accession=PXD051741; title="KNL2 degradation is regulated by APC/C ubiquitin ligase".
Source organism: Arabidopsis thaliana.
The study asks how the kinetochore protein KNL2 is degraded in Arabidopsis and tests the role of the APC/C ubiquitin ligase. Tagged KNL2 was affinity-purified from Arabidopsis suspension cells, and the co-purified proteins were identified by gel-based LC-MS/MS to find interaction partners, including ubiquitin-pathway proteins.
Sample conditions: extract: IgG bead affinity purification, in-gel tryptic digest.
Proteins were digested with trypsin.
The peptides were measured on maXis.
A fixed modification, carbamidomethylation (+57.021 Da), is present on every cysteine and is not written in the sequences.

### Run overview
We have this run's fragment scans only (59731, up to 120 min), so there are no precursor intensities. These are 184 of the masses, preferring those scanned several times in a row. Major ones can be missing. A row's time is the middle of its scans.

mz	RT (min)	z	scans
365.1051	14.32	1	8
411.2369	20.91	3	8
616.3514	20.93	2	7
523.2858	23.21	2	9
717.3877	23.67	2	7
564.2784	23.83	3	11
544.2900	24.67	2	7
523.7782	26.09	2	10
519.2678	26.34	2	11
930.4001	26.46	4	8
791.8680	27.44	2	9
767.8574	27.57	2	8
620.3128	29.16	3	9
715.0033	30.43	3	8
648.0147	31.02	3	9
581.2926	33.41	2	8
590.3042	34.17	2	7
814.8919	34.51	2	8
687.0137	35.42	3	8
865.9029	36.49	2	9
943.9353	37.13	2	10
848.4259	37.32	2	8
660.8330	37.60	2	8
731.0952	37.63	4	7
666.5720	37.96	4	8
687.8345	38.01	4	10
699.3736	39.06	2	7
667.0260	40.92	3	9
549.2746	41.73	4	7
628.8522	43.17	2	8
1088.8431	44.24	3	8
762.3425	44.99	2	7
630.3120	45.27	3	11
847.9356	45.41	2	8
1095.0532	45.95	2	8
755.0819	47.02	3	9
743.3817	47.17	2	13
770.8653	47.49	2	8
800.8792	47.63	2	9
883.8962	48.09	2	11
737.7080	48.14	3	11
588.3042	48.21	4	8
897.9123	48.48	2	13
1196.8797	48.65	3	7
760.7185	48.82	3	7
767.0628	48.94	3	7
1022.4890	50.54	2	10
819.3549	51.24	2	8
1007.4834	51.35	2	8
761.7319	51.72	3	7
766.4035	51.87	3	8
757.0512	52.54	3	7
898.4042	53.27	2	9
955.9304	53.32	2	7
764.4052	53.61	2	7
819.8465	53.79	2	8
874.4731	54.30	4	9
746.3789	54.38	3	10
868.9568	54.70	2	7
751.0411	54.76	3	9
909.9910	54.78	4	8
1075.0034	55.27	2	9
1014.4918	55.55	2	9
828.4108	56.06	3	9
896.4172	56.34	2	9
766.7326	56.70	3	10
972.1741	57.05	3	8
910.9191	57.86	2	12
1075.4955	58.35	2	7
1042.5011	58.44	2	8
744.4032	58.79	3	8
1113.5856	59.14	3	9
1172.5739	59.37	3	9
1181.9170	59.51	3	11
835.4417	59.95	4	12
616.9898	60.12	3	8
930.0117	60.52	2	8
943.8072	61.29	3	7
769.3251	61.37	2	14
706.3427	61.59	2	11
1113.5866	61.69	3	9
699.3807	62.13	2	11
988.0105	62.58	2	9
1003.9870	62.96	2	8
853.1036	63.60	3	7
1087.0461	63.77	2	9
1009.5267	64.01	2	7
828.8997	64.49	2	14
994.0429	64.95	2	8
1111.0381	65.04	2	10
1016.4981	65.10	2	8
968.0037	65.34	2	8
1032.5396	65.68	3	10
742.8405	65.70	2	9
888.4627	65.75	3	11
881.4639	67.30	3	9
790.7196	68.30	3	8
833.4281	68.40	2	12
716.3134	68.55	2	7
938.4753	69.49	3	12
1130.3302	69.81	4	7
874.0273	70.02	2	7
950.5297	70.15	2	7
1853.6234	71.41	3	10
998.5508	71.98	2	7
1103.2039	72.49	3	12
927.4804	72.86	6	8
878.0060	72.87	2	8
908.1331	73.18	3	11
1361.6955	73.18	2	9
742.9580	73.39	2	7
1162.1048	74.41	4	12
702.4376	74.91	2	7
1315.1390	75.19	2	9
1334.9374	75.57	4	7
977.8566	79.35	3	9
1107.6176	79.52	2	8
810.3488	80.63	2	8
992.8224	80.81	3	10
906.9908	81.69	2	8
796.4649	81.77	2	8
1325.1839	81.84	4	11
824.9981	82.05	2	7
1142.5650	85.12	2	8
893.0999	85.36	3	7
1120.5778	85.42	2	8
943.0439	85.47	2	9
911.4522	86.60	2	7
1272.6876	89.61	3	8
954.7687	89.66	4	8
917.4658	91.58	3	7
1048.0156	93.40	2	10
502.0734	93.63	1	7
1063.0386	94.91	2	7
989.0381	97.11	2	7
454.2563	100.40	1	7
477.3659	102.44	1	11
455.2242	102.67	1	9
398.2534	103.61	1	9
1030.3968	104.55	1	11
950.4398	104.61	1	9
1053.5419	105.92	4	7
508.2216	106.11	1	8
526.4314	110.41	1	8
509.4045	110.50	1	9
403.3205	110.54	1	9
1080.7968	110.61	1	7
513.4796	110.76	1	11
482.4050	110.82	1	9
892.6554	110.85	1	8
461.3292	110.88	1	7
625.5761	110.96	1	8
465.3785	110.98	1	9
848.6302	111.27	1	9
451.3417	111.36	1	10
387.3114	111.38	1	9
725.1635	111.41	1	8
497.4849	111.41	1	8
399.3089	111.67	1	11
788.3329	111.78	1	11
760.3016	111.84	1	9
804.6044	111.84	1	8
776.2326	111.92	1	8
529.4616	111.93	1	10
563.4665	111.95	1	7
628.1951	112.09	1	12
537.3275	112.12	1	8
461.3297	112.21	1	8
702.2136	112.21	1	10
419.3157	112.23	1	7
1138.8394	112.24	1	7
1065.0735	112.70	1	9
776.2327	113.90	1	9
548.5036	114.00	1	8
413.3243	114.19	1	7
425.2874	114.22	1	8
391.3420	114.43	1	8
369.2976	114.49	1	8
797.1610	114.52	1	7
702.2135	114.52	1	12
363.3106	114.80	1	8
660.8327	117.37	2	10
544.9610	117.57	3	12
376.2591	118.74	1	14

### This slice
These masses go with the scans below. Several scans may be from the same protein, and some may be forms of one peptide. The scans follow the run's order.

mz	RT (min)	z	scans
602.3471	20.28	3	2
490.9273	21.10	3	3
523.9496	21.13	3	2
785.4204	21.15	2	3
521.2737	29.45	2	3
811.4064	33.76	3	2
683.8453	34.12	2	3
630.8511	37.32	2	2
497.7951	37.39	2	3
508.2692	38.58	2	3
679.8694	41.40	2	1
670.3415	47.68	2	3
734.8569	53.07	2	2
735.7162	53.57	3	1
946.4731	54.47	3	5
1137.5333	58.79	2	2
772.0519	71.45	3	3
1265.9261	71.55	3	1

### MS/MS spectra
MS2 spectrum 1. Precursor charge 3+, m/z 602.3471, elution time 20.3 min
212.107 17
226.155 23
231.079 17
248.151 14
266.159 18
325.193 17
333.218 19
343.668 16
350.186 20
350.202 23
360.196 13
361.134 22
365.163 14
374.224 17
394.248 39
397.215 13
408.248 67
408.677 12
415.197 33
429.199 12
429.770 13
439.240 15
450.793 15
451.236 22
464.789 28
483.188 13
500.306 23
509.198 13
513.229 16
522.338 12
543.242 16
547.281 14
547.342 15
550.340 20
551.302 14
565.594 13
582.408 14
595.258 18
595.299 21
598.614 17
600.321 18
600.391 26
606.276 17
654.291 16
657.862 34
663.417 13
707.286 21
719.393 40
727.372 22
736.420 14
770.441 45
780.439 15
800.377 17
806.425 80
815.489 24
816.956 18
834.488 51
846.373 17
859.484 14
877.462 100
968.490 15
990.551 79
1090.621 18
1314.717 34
Assignments: 877.462 y9; 806.425 y8; 990.551 y10; 408.248 b7²⁺; 834.488 y16²⁺; 770.441 y15²⁺; 719.393 y7; 1314.717 y13; 657.862 y13²⁺; 464.789 b8²⁺; 815.489 b7; 350.202 b6-NH3²⁺; 500.306 b9²⁺; 226.155 internal KP; 361.134 internal SGDT; 333.218 y3; 266.159 b2; 439.240 y9²⁺; 780.439 b15²⁺; 547.342 y5; 248.151 b2-H2O; 663.417 internal PKPQVL; 360.196 y7²⁺
Likeliest peptide: HKPKPQVLASGDTLSVK
How sure: very strong, 99%

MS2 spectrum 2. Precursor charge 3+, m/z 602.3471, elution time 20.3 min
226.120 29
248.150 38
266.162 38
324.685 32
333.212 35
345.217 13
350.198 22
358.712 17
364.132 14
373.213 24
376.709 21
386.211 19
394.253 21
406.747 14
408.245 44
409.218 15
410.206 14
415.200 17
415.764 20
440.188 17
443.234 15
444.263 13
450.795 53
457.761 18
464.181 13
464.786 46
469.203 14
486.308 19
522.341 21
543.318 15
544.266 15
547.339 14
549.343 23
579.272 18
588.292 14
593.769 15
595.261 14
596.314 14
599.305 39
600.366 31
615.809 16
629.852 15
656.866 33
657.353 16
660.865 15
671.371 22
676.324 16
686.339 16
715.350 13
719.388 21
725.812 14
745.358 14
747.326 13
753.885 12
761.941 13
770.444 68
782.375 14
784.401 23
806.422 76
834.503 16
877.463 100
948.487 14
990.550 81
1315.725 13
The same precursor as scan 1 and at about the same time. Shared peaks include scan 1's y3, y5, y7, y8, y9, y10, y15²⁺ and y16²⁺.
Assignments: 877.463 y9; 990.550 y10; 806.422 y8; 770.444 y15²⁺; 464.786 b8²⁺; 408.245 b7²⁺; 248.150 b2-H2O; 266.162 b2; 333.212 y3; 226.120 internal PQ; 350.198 b6-NH3²⁺; 671.371 b13-H2O²⁺; 719.388 y7; 358.712 b6²⁺; 834.503 y16²⁺; 629.852 b12²⁺; 547.339 y5; 761.941 y15-NH3²⁺
Likeliest peptide: HKPKPQVLASGDTLSVK
How sure: very strong, 99%

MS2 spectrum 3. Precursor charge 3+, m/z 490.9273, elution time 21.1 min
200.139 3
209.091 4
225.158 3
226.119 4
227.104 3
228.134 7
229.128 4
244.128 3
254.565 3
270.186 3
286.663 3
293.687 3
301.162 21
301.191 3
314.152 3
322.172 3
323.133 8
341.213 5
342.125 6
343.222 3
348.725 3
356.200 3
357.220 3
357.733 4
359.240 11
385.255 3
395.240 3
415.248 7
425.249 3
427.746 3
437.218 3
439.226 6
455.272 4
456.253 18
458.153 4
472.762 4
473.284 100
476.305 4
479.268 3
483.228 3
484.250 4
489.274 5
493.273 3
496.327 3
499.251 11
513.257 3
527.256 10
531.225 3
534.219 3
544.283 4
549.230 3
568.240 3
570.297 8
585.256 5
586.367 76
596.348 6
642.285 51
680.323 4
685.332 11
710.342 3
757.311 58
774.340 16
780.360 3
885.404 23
Assignments: 473.284 y4; 586.367 y5; 757.311 b7; 642.285 b6; 885.404 b8; 301.162 b3; 456.253 y4-NH3; 359.240 y3; 527.256 b5; 228.134 internal IN; 415.248 y7²⁺; 472.762 y8²⁺; 229.128 y2-NH3; 209.091 internal PE-H2O; 455.272 y4-H2O; 357.733 y6²⁺; 200.139 internal IN-CO; 244.128 internal DK; 227.104 internal PE; 293.687 y5²⁺
Likeliest peptide: SGRPEDDKINLAR
How sure: very strong, 99%

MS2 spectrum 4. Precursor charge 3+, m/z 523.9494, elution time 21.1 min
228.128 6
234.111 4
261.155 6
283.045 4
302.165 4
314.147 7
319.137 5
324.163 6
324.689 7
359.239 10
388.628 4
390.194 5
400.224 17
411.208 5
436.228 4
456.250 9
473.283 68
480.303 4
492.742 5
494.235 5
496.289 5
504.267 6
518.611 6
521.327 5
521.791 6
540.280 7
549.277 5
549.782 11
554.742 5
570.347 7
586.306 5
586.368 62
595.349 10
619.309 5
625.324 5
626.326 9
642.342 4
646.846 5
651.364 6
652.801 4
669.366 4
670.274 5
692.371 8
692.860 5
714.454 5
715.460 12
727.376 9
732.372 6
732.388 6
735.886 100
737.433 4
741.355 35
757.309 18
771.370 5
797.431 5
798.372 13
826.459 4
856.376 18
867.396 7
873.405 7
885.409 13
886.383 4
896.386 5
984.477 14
Against scan 3, the neutral mass is about 99.07 Da heavier. Recurring here: scan 3's y3, y4 and y5. Shifted by that mass: that scan's b3 to 400.224 (b4 here), b5 to 626.326 (b6 here), b6 to 741.355 (b7 here), b7 to 856.376 (b8 here), b8 to 984.477 (b9 here).
Assignments: 735.886 y13²⁺; 473.283 y4; 586.368 y5; 741.355 b7; 856.376 b8; 400.224 b4; 984.477 b9; 359.239 y3; 456.250 y4-NH3; 727.376 y13-NH3²⁺; 626.326 b6; 692.371 y12²⁺; 540.280 b10-H2O²⁺; 714.454 y6; 549.277 b10²⁺; 492.742 b9²⁺
Likeliest peptide: VSGRPEDDKINLAR
How sure: very strong, 99%

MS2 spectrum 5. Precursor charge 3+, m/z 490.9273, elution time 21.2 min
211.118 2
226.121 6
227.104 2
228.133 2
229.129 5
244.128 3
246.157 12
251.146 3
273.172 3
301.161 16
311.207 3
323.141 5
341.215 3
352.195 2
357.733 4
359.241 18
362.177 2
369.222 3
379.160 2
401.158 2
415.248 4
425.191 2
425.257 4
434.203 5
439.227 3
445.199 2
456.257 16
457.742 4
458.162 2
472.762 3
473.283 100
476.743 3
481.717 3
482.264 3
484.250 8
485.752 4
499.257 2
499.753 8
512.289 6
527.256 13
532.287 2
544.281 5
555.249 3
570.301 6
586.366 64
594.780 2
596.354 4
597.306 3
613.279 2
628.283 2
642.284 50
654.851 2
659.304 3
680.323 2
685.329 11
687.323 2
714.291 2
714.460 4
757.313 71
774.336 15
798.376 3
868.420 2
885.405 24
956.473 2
The same precursor as scan 3 and at about the same time. Shared peaks include that scan's b7, b8, y3, y4, y5, y6²⁺, y7²⁺ and y8²⁺.
Assignments: 473.283 y4; 757.313 b7; 586.366 y5; 642.284 b6; 885.405 b8; 359.241 y3; 456.257 y4-NH3; 301.161 b3; 527.256 b5; 246.157 y2; 499.753 b9²⁺; 434.203 b8-H2O²⁺; 229.129 y2-NH3; 714.460 y6; 357.733 y6²⁺; 415.248 y7²⁺; 341.215 internal INL; 244.128 internal DK; 472.762 y8²⁺; 273.172 a3; 379.160 b7²⁺; 654.851 y11-H2O²⁺; 227.104 internal PE; 228.133 internal IN
Likeliest peptide: SGRPEDDKINLAR
How sure: very strong, 99%

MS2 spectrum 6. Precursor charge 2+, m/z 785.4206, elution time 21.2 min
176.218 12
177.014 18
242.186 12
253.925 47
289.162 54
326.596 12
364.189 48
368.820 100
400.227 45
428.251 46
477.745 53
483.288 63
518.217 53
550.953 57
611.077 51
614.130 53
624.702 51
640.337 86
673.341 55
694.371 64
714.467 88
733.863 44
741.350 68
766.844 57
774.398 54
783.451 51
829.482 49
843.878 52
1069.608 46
Same neutral mass as scan 4, in a different charge state and at about the same time. Recurring here: that scan's b4, b7 and y6.
Assignments: 714.467 y6; 741.350 b7; 829.482 y7; 400.227 b4
Likeliest peptide: VSGRPEDDKINLAR
How sure: weak, 60%

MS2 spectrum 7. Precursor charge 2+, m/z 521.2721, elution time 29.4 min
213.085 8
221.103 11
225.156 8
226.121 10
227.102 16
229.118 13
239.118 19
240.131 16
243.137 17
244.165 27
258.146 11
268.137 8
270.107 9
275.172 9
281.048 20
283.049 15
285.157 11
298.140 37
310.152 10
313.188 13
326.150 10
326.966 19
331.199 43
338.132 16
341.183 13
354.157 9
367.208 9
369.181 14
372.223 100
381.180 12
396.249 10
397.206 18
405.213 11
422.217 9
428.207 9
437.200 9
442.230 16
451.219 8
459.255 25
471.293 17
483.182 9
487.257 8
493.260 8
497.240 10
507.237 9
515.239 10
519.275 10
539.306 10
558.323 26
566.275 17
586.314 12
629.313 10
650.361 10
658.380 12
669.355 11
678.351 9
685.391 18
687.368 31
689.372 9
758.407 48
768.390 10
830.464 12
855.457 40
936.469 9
Assignments: 758.407 y7; 331.199 y3; 855.457 y8; 298.140 internal PAE; 687.368 y6; 244.165 y2; 558.323 y5; 459.255 y4; 397.206 internal PAEV; 442.230 y4-NH3; 313.188 y3-H2O; 669.355 y6-H2O
Likeliest peptide: WPAEVQSPK
How sure: very strong, 99%

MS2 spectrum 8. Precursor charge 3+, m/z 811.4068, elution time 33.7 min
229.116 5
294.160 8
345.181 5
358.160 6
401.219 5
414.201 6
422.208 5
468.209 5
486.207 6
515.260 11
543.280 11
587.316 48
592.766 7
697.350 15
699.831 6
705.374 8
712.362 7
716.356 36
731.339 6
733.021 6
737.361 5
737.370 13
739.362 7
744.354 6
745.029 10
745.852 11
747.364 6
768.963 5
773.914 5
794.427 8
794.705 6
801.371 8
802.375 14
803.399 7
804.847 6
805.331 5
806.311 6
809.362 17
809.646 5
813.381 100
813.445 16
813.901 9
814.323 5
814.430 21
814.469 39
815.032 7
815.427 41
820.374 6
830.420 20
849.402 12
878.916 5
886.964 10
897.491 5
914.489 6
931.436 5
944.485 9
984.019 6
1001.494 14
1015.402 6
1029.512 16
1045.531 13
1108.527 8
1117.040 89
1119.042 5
Assignments: 830.420 y16²⁺; 737.370 y14²⁺; 886.964 y17²⁺; 414.201 b5-H2O; 345.181 b4
Likeliest peptide: TVGSSNNISVQSSPSHGYTPTIAK
How sure: weak, 60%

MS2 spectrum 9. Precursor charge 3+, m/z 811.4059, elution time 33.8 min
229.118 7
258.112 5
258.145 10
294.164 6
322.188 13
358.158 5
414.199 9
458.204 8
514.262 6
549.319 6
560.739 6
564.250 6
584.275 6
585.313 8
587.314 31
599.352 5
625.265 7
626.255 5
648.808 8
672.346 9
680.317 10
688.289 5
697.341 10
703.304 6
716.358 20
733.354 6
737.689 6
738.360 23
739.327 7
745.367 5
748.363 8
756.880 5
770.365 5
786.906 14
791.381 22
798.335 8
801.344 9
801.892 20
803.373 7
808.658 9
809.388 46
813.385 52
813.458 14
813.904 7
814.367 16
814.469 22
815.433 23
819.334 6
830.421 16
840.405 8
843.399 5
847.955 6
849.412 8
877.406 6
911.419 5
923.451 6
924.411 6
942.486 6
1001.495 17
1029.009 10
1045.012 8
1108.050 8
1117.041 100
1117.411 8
Assignments: 830.421 y16²⁺; 786.906 y15²⁺; 258.145 b3; 414.199 b5-H2O; 1108.050 b22²⁺; 843.399 b9-NH3
Likeliest peptide: TVGSSNNISVQSSPSHGYTPTIAK
How sure: weak, 60%

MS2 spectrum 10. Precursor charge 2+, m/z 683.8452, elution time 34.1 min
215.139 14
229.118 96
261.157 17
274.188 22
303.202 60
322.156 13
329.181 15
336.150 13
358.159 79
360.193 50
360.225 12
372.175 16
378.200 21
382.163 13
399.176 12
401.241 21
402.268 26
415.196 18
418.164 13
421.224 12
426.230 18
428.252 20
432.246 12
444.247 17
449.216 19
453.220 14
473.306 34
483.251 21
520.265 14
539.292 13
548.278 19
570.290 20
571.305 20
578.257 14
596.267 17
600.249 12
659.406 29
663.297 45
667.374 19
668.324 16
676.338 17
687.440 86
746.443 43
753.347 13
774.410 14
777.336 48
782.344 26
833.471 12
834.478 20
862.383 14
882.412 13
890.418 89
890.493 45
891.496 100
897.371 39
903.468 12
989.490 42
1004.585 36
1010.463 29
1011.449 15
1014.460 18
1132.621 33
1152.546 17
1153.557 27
Assignments: 890.418 y8; 360.193 b3-H2O; 777.336 y7; 663.297 y6; 989.490 y9; 378.200 b3; 548.278 y5; 1152.546 y10; 215.139 b2
Likeliest peptide: LTYVLNDANDTK
How sure: very strong, 99%

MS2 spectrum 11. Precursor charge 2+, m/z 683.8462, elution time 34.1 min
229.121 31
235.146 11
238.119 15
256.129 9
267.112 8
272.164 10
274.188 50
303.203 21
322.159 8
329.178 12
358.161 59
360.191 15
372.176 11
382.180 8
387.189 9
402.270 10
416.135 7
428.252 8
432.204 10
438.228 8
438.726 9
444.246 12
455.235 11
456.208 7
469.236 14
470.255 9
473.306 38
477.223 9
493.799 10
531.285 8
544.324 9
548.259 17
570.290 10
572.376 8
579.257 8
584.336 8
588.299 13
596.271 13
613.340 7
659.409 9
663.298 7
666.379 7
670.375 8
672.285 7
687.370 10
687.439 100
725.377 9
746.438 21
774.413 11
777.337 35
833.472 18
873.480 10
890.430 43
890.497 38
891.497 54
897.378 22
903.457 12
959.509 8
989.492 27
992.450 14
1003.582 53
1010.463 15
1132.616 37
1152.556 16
The same precursor as scan 10 and at about the same time. Shared peaks include scan 10's y6, y7, y8, y9 and y10.
Assignments: 890.430 y8; 777.337 y7; 989.492 y9; 548.259 y5; 1152.556 y10; 360.191 b3-H2O; 687.370 b6-NH3; 477.223 y4; 663.298 y6
Likeliest peptide: LTYVLNDANDTK
How sure: very strong, 99%

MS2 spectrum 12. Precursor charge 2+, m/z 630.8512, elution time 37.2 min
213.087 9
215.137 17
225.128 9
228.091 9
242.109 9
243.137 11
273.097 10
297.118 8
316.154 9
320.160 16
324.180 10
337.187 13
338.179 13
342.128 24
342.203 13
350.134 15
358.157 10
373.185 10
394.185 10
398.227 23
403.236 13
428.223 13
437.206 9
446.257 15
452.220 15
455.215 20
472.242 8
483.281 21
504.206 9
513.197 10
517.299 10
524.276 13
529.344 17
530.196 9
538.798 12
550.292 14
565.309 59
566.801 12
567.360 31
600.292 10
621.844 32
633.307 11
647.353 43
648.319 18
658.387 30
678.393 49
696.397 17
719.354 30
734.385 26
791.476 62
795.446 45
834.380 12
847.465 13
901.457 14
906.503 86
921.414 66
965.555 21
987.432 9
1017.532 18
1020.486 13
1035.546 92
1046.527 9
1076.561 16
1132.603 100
Assignments: 1132.603 y9; 1035.546 y8; 906.503 y7; 791.476 y6; 565.309 y4; 678.393 y5; 621.844 prec-H2O²⁺; 342.128 internal PED; 455.215 internal PEDL; 1017.532 y8-H2O; 696.397 b6; 452.220 y3; 337.187 b3-H2O; 342.203 internal DLI; 338.179 y2; 566.801 y9²⁺
Likeliest peptide: KPEDLILNYR
How sure: very strong, 99%

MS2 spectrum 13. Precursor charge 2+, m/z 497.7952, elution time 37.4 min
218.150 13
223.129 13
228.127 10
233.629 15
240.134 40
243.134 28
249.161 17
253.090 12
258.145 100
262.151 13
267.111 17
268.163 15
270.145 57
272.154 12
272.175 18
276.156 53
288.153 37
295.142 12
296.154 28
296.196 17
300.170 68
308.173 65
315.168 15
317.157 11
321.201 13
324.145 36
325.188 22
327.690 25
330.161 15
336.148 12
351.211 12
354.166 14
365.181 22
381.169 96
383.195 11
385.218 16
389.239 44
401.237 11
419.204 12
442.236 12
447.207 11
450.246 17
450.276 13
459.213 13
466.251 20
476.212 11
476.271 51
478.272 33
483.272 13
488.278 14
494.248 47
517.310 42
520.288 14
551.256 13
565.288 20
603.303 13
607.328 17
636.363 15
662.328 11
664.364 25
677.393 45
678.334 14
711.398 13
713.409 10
Assignments: 517.310 y4; 478.272 b5; 664.364 b6; 327.690 y5²⁺; 636.363 a6; 711.398 y6; 218.150 y2
Likeliest peptide: GLLGHWLAK
How sure: strong, 90%

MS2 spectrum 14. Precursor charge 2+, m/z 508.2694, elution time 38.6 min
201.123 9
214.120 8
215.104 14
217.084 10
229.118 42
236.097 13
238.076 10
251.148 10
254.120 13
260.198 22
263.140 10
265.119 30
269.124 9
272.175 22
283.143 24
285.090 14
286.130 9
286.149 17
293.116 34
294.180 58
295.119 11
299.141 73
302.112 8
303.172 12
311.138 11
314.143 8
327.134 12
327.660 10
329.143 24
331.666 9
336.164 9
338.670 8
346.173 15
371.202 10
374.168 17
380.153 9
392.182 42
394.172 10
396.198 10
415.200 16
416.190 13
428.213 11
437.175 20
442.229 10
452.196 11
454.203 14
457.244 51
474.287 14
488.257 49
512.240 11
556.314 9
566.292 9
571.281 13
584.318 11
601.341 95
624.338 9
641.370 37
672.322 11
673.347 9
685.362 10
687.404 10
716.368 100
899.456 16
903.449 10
Assignments: 716.368 y6; 601.341 y5; 488.257 y4; 272.175 a2; 286.149 y2-NH3; 415.200 b3; 584.318 y5-NH3; 314.143 internal GQQ
Likeliest peptide: LWDLGQQR
How sure: moderate, 80%

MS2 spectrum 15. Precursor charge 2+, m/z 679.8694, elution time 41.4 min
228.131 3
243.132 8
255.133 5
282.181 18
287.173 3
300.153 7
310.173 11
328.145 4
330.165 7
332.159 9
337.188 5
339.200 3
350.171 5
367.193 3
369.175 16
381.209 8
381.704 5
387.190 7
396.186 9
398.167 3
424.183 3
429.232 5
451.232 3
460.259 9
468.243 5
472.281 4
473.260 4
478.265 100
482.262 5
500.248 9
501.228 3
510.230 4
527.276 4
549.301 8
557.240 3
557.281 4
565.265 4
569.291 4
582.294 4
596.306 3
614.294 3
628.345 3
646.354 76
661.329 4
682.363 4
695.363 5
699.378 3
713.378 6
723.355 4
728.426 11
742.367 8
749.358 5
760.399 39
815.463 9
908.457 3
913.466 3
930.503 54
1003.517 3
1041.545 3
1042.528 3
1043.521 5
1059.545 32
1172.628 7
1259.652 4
Assignments: 478.265 y4; 646.354 y6; 930.503 y9; 760.399 y7; 1059.545 y10; 282.181 b3-H2O; 310.173 y2; 500.248 internal PAPAY; 332.159 internal PAY; 381.209 y3; 549.301 y5; 243.132 internal LE; 1172.628 y11; 387.190 internal SLEG; 300.153 internal LEG; 330.165 internal SLE; 713.378 b7; 337.188 internal PAPA; 695.363 b7-H2O; 468.243 b5-H2O; 429.232 b4; 1259.652 y12; 913.466 y9-NH3
Likeliest peptide: VSLEGLNPAPAYK
How sure: very strong, 99%

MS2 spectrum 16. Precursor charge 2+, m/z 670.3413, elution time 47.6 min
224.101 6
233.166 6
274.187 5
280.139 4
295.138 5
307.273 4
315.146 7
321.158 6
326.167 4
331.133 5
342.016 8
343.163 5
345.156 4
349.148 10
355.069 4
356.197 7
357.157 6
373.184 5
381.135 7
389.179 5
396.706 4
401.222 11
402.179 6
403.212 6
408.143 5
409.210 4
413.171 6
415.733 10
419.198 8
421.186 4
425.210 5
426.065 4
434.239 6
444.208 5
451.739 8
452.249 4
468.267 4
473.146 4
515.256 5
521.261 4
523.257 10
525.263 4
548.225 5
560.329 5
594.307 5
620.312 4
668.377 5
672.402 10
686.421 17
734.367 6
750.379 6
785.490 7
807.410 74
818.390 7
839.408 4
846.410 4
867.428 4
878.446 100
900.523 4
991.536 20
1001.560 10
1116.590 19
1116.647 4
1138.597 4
Assignments: 878.446 y8; 807.410 y7; 991.536 y9; 523.257 y4; 349.148 b4; 419.198 y3-NH3; 750.379 y6; 515.256 b6-H2O; 1138.597 y10
Likeliest peptide: GGSFLAGNLSFNR
How sure: very strong, 99%

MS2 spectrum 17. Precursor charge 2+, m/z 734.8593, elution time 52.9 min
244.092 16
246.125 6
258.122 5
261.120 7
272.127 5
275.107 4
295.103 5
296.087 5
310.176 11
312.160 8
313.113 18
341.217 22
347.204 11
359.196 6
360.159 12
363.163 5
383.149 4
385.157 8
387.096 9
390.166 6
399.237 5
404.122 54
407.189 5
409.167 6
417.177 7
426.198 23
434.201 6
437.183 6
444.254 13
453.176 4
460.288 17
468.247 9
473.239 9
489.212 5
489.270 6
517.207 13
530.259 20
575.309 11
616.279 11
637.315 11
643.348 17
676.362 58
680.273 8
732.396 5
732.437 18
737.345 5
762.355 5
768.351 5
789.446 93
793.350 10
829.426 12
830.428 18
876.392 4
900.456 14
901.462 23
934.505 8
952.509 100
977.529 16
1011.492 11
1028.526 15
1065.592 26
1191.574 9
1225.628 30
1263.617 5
Assignments: 952.509 y8; 789.446 y7; 676.362 y6; 404.122 b3; 1225.628 y10; 1065.592 y9; 460.288 y4; 244.092 b2; 517.207 b4; 347.204 y3; 575.309 y5; 793.350 b6; 387.096 b3-NH3; 468.247 y8-NH3²⁺; 680.273 b5; 934.505 y8-H2O; 437.183 internal CLY; 489.212 a4; 876.392 b7-H2O
Likeliest peptide: DQCLYLTDLATR
How sure: very strong, 99%

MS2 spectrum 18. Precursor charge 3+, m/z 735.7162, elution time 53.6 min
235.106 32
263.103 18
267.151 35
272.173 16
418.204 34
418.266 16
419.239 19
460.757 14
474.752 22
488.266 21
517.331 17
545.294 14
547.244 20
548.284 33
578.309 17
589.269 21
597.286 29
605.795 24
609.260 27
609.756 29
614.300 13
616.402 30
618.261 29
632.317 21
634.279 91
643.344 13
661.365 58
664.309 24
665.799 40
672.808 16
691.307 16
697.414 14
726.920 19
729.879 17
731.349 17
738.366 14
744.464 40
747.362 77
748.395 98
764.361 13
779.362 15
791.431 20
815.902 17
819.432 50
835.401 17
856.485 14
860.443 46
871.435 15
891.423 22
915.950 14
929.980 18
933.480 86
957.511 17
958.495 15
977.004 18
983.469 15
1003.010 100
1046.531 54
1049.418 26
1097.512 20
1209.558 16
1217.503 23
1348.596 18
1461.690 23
Assignments: 1003.010 y18²⁺; 1046.531 y19²⁺; 744.464 y7; 616.402 y6; 1461.690 b13; 731.349 b13²⁺; 517.331 y5; 672.808 b12-H2O²⁺; 418.266 y4
Likeliest peptide: LSFFLHPCEGSSVQVVTLGK
How sure: strong, 90%

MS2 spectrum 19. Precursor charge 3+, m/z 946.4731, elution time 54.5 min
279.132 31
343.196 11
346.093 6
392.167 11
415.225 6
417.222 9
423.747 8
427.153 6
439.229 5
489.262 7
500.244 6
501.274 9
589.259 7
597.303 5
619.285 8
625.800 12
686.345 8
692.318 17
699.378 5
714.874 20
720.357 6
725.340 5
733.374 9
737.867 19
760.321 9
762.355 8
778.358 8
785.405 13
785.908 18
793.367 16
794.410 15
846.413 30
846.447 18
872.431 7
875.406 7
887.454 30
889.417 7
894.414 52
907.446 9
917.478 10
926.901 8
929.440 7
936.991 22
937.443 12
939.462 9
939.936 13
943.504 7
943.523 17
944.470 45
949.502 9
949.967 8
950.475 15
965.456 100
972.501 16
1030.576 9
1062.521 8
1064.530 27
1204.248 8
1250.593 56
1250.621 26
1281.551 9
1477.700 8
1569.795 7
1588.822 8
Assignments: 965.456 y9; 1250.593 y11; 894.414 y8; 887.454 b15²⁺; 1064.530 y10; 936.991 b16²⁺; 737.867 b13²⁺; 846.447 b7; 785.908 b14-NH3²⁺; 692.318 y6; 793.367 y7; 972.501 b17²⁺; 794.410 b14²⁺; 785.405 b14-H2O²⁺; 625.800 y11²⁺; 917.478 b8; 1030.576 b9; 733.374 b6; 1569.795 b14-H2O
Likeliest peptide: EHPIQQLALQDNSIWVATTDSSVER
How sure: strong, 90%

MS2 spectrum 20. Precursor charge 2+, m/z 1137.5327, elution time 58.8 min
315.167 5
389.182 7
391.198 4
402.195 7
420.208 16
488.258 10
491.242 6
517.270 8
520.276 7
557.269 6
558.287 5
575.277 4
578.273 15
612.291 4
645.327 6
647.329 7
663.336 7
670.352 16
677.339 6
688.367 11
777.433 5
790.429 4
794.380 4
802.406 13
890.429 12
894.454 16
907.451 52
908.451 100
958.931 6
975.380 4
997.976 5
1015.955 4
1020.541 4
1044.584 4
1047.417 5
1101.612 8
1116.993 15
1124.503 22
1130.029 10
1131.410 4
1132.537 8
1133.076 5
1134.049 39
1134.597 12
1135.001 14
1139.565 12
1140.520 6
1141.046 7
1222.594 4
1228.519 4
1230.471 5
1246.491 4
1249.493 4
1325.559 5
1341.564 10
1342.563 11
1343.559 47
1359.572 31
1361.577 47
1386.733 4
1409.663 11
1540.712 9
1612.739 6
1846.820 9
Assignments: 578.273 y6; 1409.663 y14; 1540.712 y15; 663.336 b6; 677.339 y7; 491.242 y5; 645.327 b6-H2O; 790.429 y8
Likeliest peptide: ESVYALAMNDTGTMLVSGGTEK
How sure: strong, 90%

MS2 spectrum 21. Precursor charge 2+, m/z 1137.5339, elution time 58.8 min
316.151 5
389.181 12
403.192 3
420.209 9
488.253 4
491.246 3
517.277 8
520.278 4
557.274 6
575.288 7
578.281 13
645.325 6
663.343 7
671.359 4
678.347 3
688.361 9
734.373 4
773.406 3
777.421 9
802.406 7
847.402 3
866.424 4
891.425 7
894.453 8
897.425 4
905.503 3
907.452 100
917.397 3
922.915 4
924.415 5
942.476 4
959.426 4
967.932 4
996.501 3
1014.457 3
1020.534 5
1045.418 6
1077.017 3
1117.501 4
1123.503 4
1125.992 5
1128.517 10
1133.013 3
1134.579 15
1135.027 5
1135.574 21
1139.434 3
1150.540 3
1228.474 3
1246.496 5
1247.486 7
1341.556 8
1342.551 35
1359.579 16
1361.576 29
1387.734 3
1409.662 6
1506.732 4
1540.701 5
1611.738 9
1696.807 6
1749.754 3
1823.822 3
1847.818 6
Same precursor as scan 20 and at about the same time. Shared peaks include that scan's b6, y5, y6, y14 and y15.
Assignments: 578.281 y6; 1611.738 y16; 663.343 b6; 1696.807 b16; 1409.662 y14; 645.325 b6-H2O; 316.151 b3; 1540.701 y15; 734.373 b7; 847.402 b8-H2O; 491.246 y5; 773.406 y8-NH3; 1823.822 b18-NH3
Likeliest peptide: ESVYALAMNDTGTMLVSGGTEK
How sure: strong, 90%

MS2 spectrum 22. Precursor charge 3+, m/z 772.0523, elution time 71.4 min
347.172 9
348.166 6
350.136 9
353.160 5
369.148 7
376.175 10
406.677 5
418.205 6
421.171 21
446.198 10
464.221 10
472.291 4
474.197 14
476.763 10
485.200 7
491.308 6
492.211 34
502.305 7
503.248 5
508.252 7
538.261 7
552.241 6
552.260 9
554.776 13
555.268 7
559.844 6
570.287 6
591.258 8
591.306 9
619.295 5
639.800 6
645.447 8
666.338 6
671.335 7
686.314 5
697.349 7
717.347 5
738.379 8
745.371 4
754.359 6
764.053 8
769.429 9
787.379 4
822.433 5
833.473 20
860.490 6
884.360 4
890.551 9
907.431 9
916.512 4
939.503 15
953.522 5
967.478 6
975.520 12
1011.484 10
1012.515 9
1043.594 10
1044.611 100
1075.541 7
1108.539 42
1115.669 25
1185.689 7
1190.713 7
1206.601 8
Assignments: 1108.539 y9; 554.776 y9²⁺; 1011.484 y8; 591.306 y5; 907.431 b7; 738.379 y6; 1206.601 b10; 538.261 b9-H2O²⁺
Likeliest peptide: KEELFEMVSIPSWFTVDTR
How sure: strong, 90%

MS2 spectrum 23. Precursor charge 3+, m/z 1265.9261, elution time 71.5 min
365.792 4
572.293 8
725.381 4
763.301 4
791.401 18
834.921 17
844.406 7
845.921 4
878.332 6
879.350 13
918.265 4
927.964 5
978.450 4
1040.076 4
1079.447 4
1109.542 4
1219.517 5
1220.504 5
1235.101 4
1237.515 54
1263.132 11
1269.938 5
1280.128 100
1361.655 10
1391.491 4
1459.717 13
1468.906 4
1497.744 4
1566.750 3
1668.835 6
Assignments: 1280.128 y24²⁺; 1237.515 b12; 791.401 y15²⁺; 834.921 y16²⁺; 1459.717 y27²⁺; 1361.655 y25²⁺; 572.293 y5; 844.406 y8; 878.332 b9; 1668.835 y16; 1219.517 b12-H2O; 927.964 y18²⁺; 763.301 b8; 1109.542 y21²⁺
Likeliest peptide: TEESSAASDPVYPPFEFSSVSPPSIITEGSQGGPWR
How sure: strong, 90%

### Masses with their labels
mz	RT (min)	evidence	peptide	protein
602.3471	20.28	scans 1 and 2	HKPKPQVLASGDTLSVK	hypothetical protein (A0A384LLQ1)
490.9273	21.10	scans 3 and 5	SGRPEDDKINLAR	hypothetical protein (A0A384LLQ1)
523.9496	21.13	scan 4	VSGRPEDDKINLAR	hypothetical protein (A0A384LLQ1)
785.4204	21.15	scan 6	VSGRPEDDKINLAR (uncertain)	hypothetical protein (A0A384LLQ1), if the peptide is right
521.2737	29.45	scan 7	WPAEVQSPK	hypothetical protein (A0A384LLQ1)
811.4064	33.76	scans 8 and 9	TVGSSNNISVQSSPSHGYTPTIAK (uncertain)	hypothetical protein (A0A384LLQ1), if the peptide is right
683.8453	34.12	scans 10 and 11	LTYVLNDANDTK	hypothetical protein (A0A384LLQ1)
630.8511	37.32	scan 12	KPEDLILNYR	hypothetical protein (A0A384LLQ1)
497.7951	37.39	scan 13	GLLGHWLAK	hypothetical protein (A0A384LLQ1)
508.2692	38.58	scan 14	LWDLGQQR (uncertain)	hypothetical protein (A0A384LLQ1), if the peptide is right
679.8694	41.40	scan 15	VSLEGLNPAPAYK	hypothetical protein (A0A384LLQ1)
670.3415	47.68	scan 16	GGSFLAGNLSFNR	hypothetical protein (A0A384LLQ1)
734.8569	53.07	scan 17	DQCLYLTDLATR	hypothetical protein (A0A384LLQ1)
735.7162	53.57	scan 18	LSFFLHPCEGSSVQVVTLGK	hypothetical protein (A0A384LLQ1)
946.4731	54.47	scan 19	EHPIQQLALQDNSIWVATTDSSVER	hypothetical protein (A0A384LLQ1)
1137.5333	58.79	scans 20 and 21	ESVYALAMNDTGTMLVSGGTEK	hypothetical protein (A0A384LLQ1)
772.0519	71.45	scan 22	KEELFEMVSIPSWFTVDTR	hypothetical protein (A0A384LLQ1)
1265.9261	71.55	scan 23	TEESSAASDPVYPPFEFSSVSPPSIITEGSQGGPWR	hypothetical protein (A0A384LLQ1)

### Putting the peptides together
- Scans 1, 2, 3, 4, 5, 7, 10, 11, 12, 13, 15, 16, 17, 18, 19, 20, 21, 22 and 23: 15 peptides of hypothetical protein (AXX17_At3g04570, A0A384LLQ1). These scans cover residues 22-33, 214-235, 318-329, 338-371, 377-389, 392-404, 460-478, 503-516, 521-529, 532-548, 559-594, 630-649 and 739-748 of its 753 residues. Scans 6, 8, 9 and 14 may belong here too.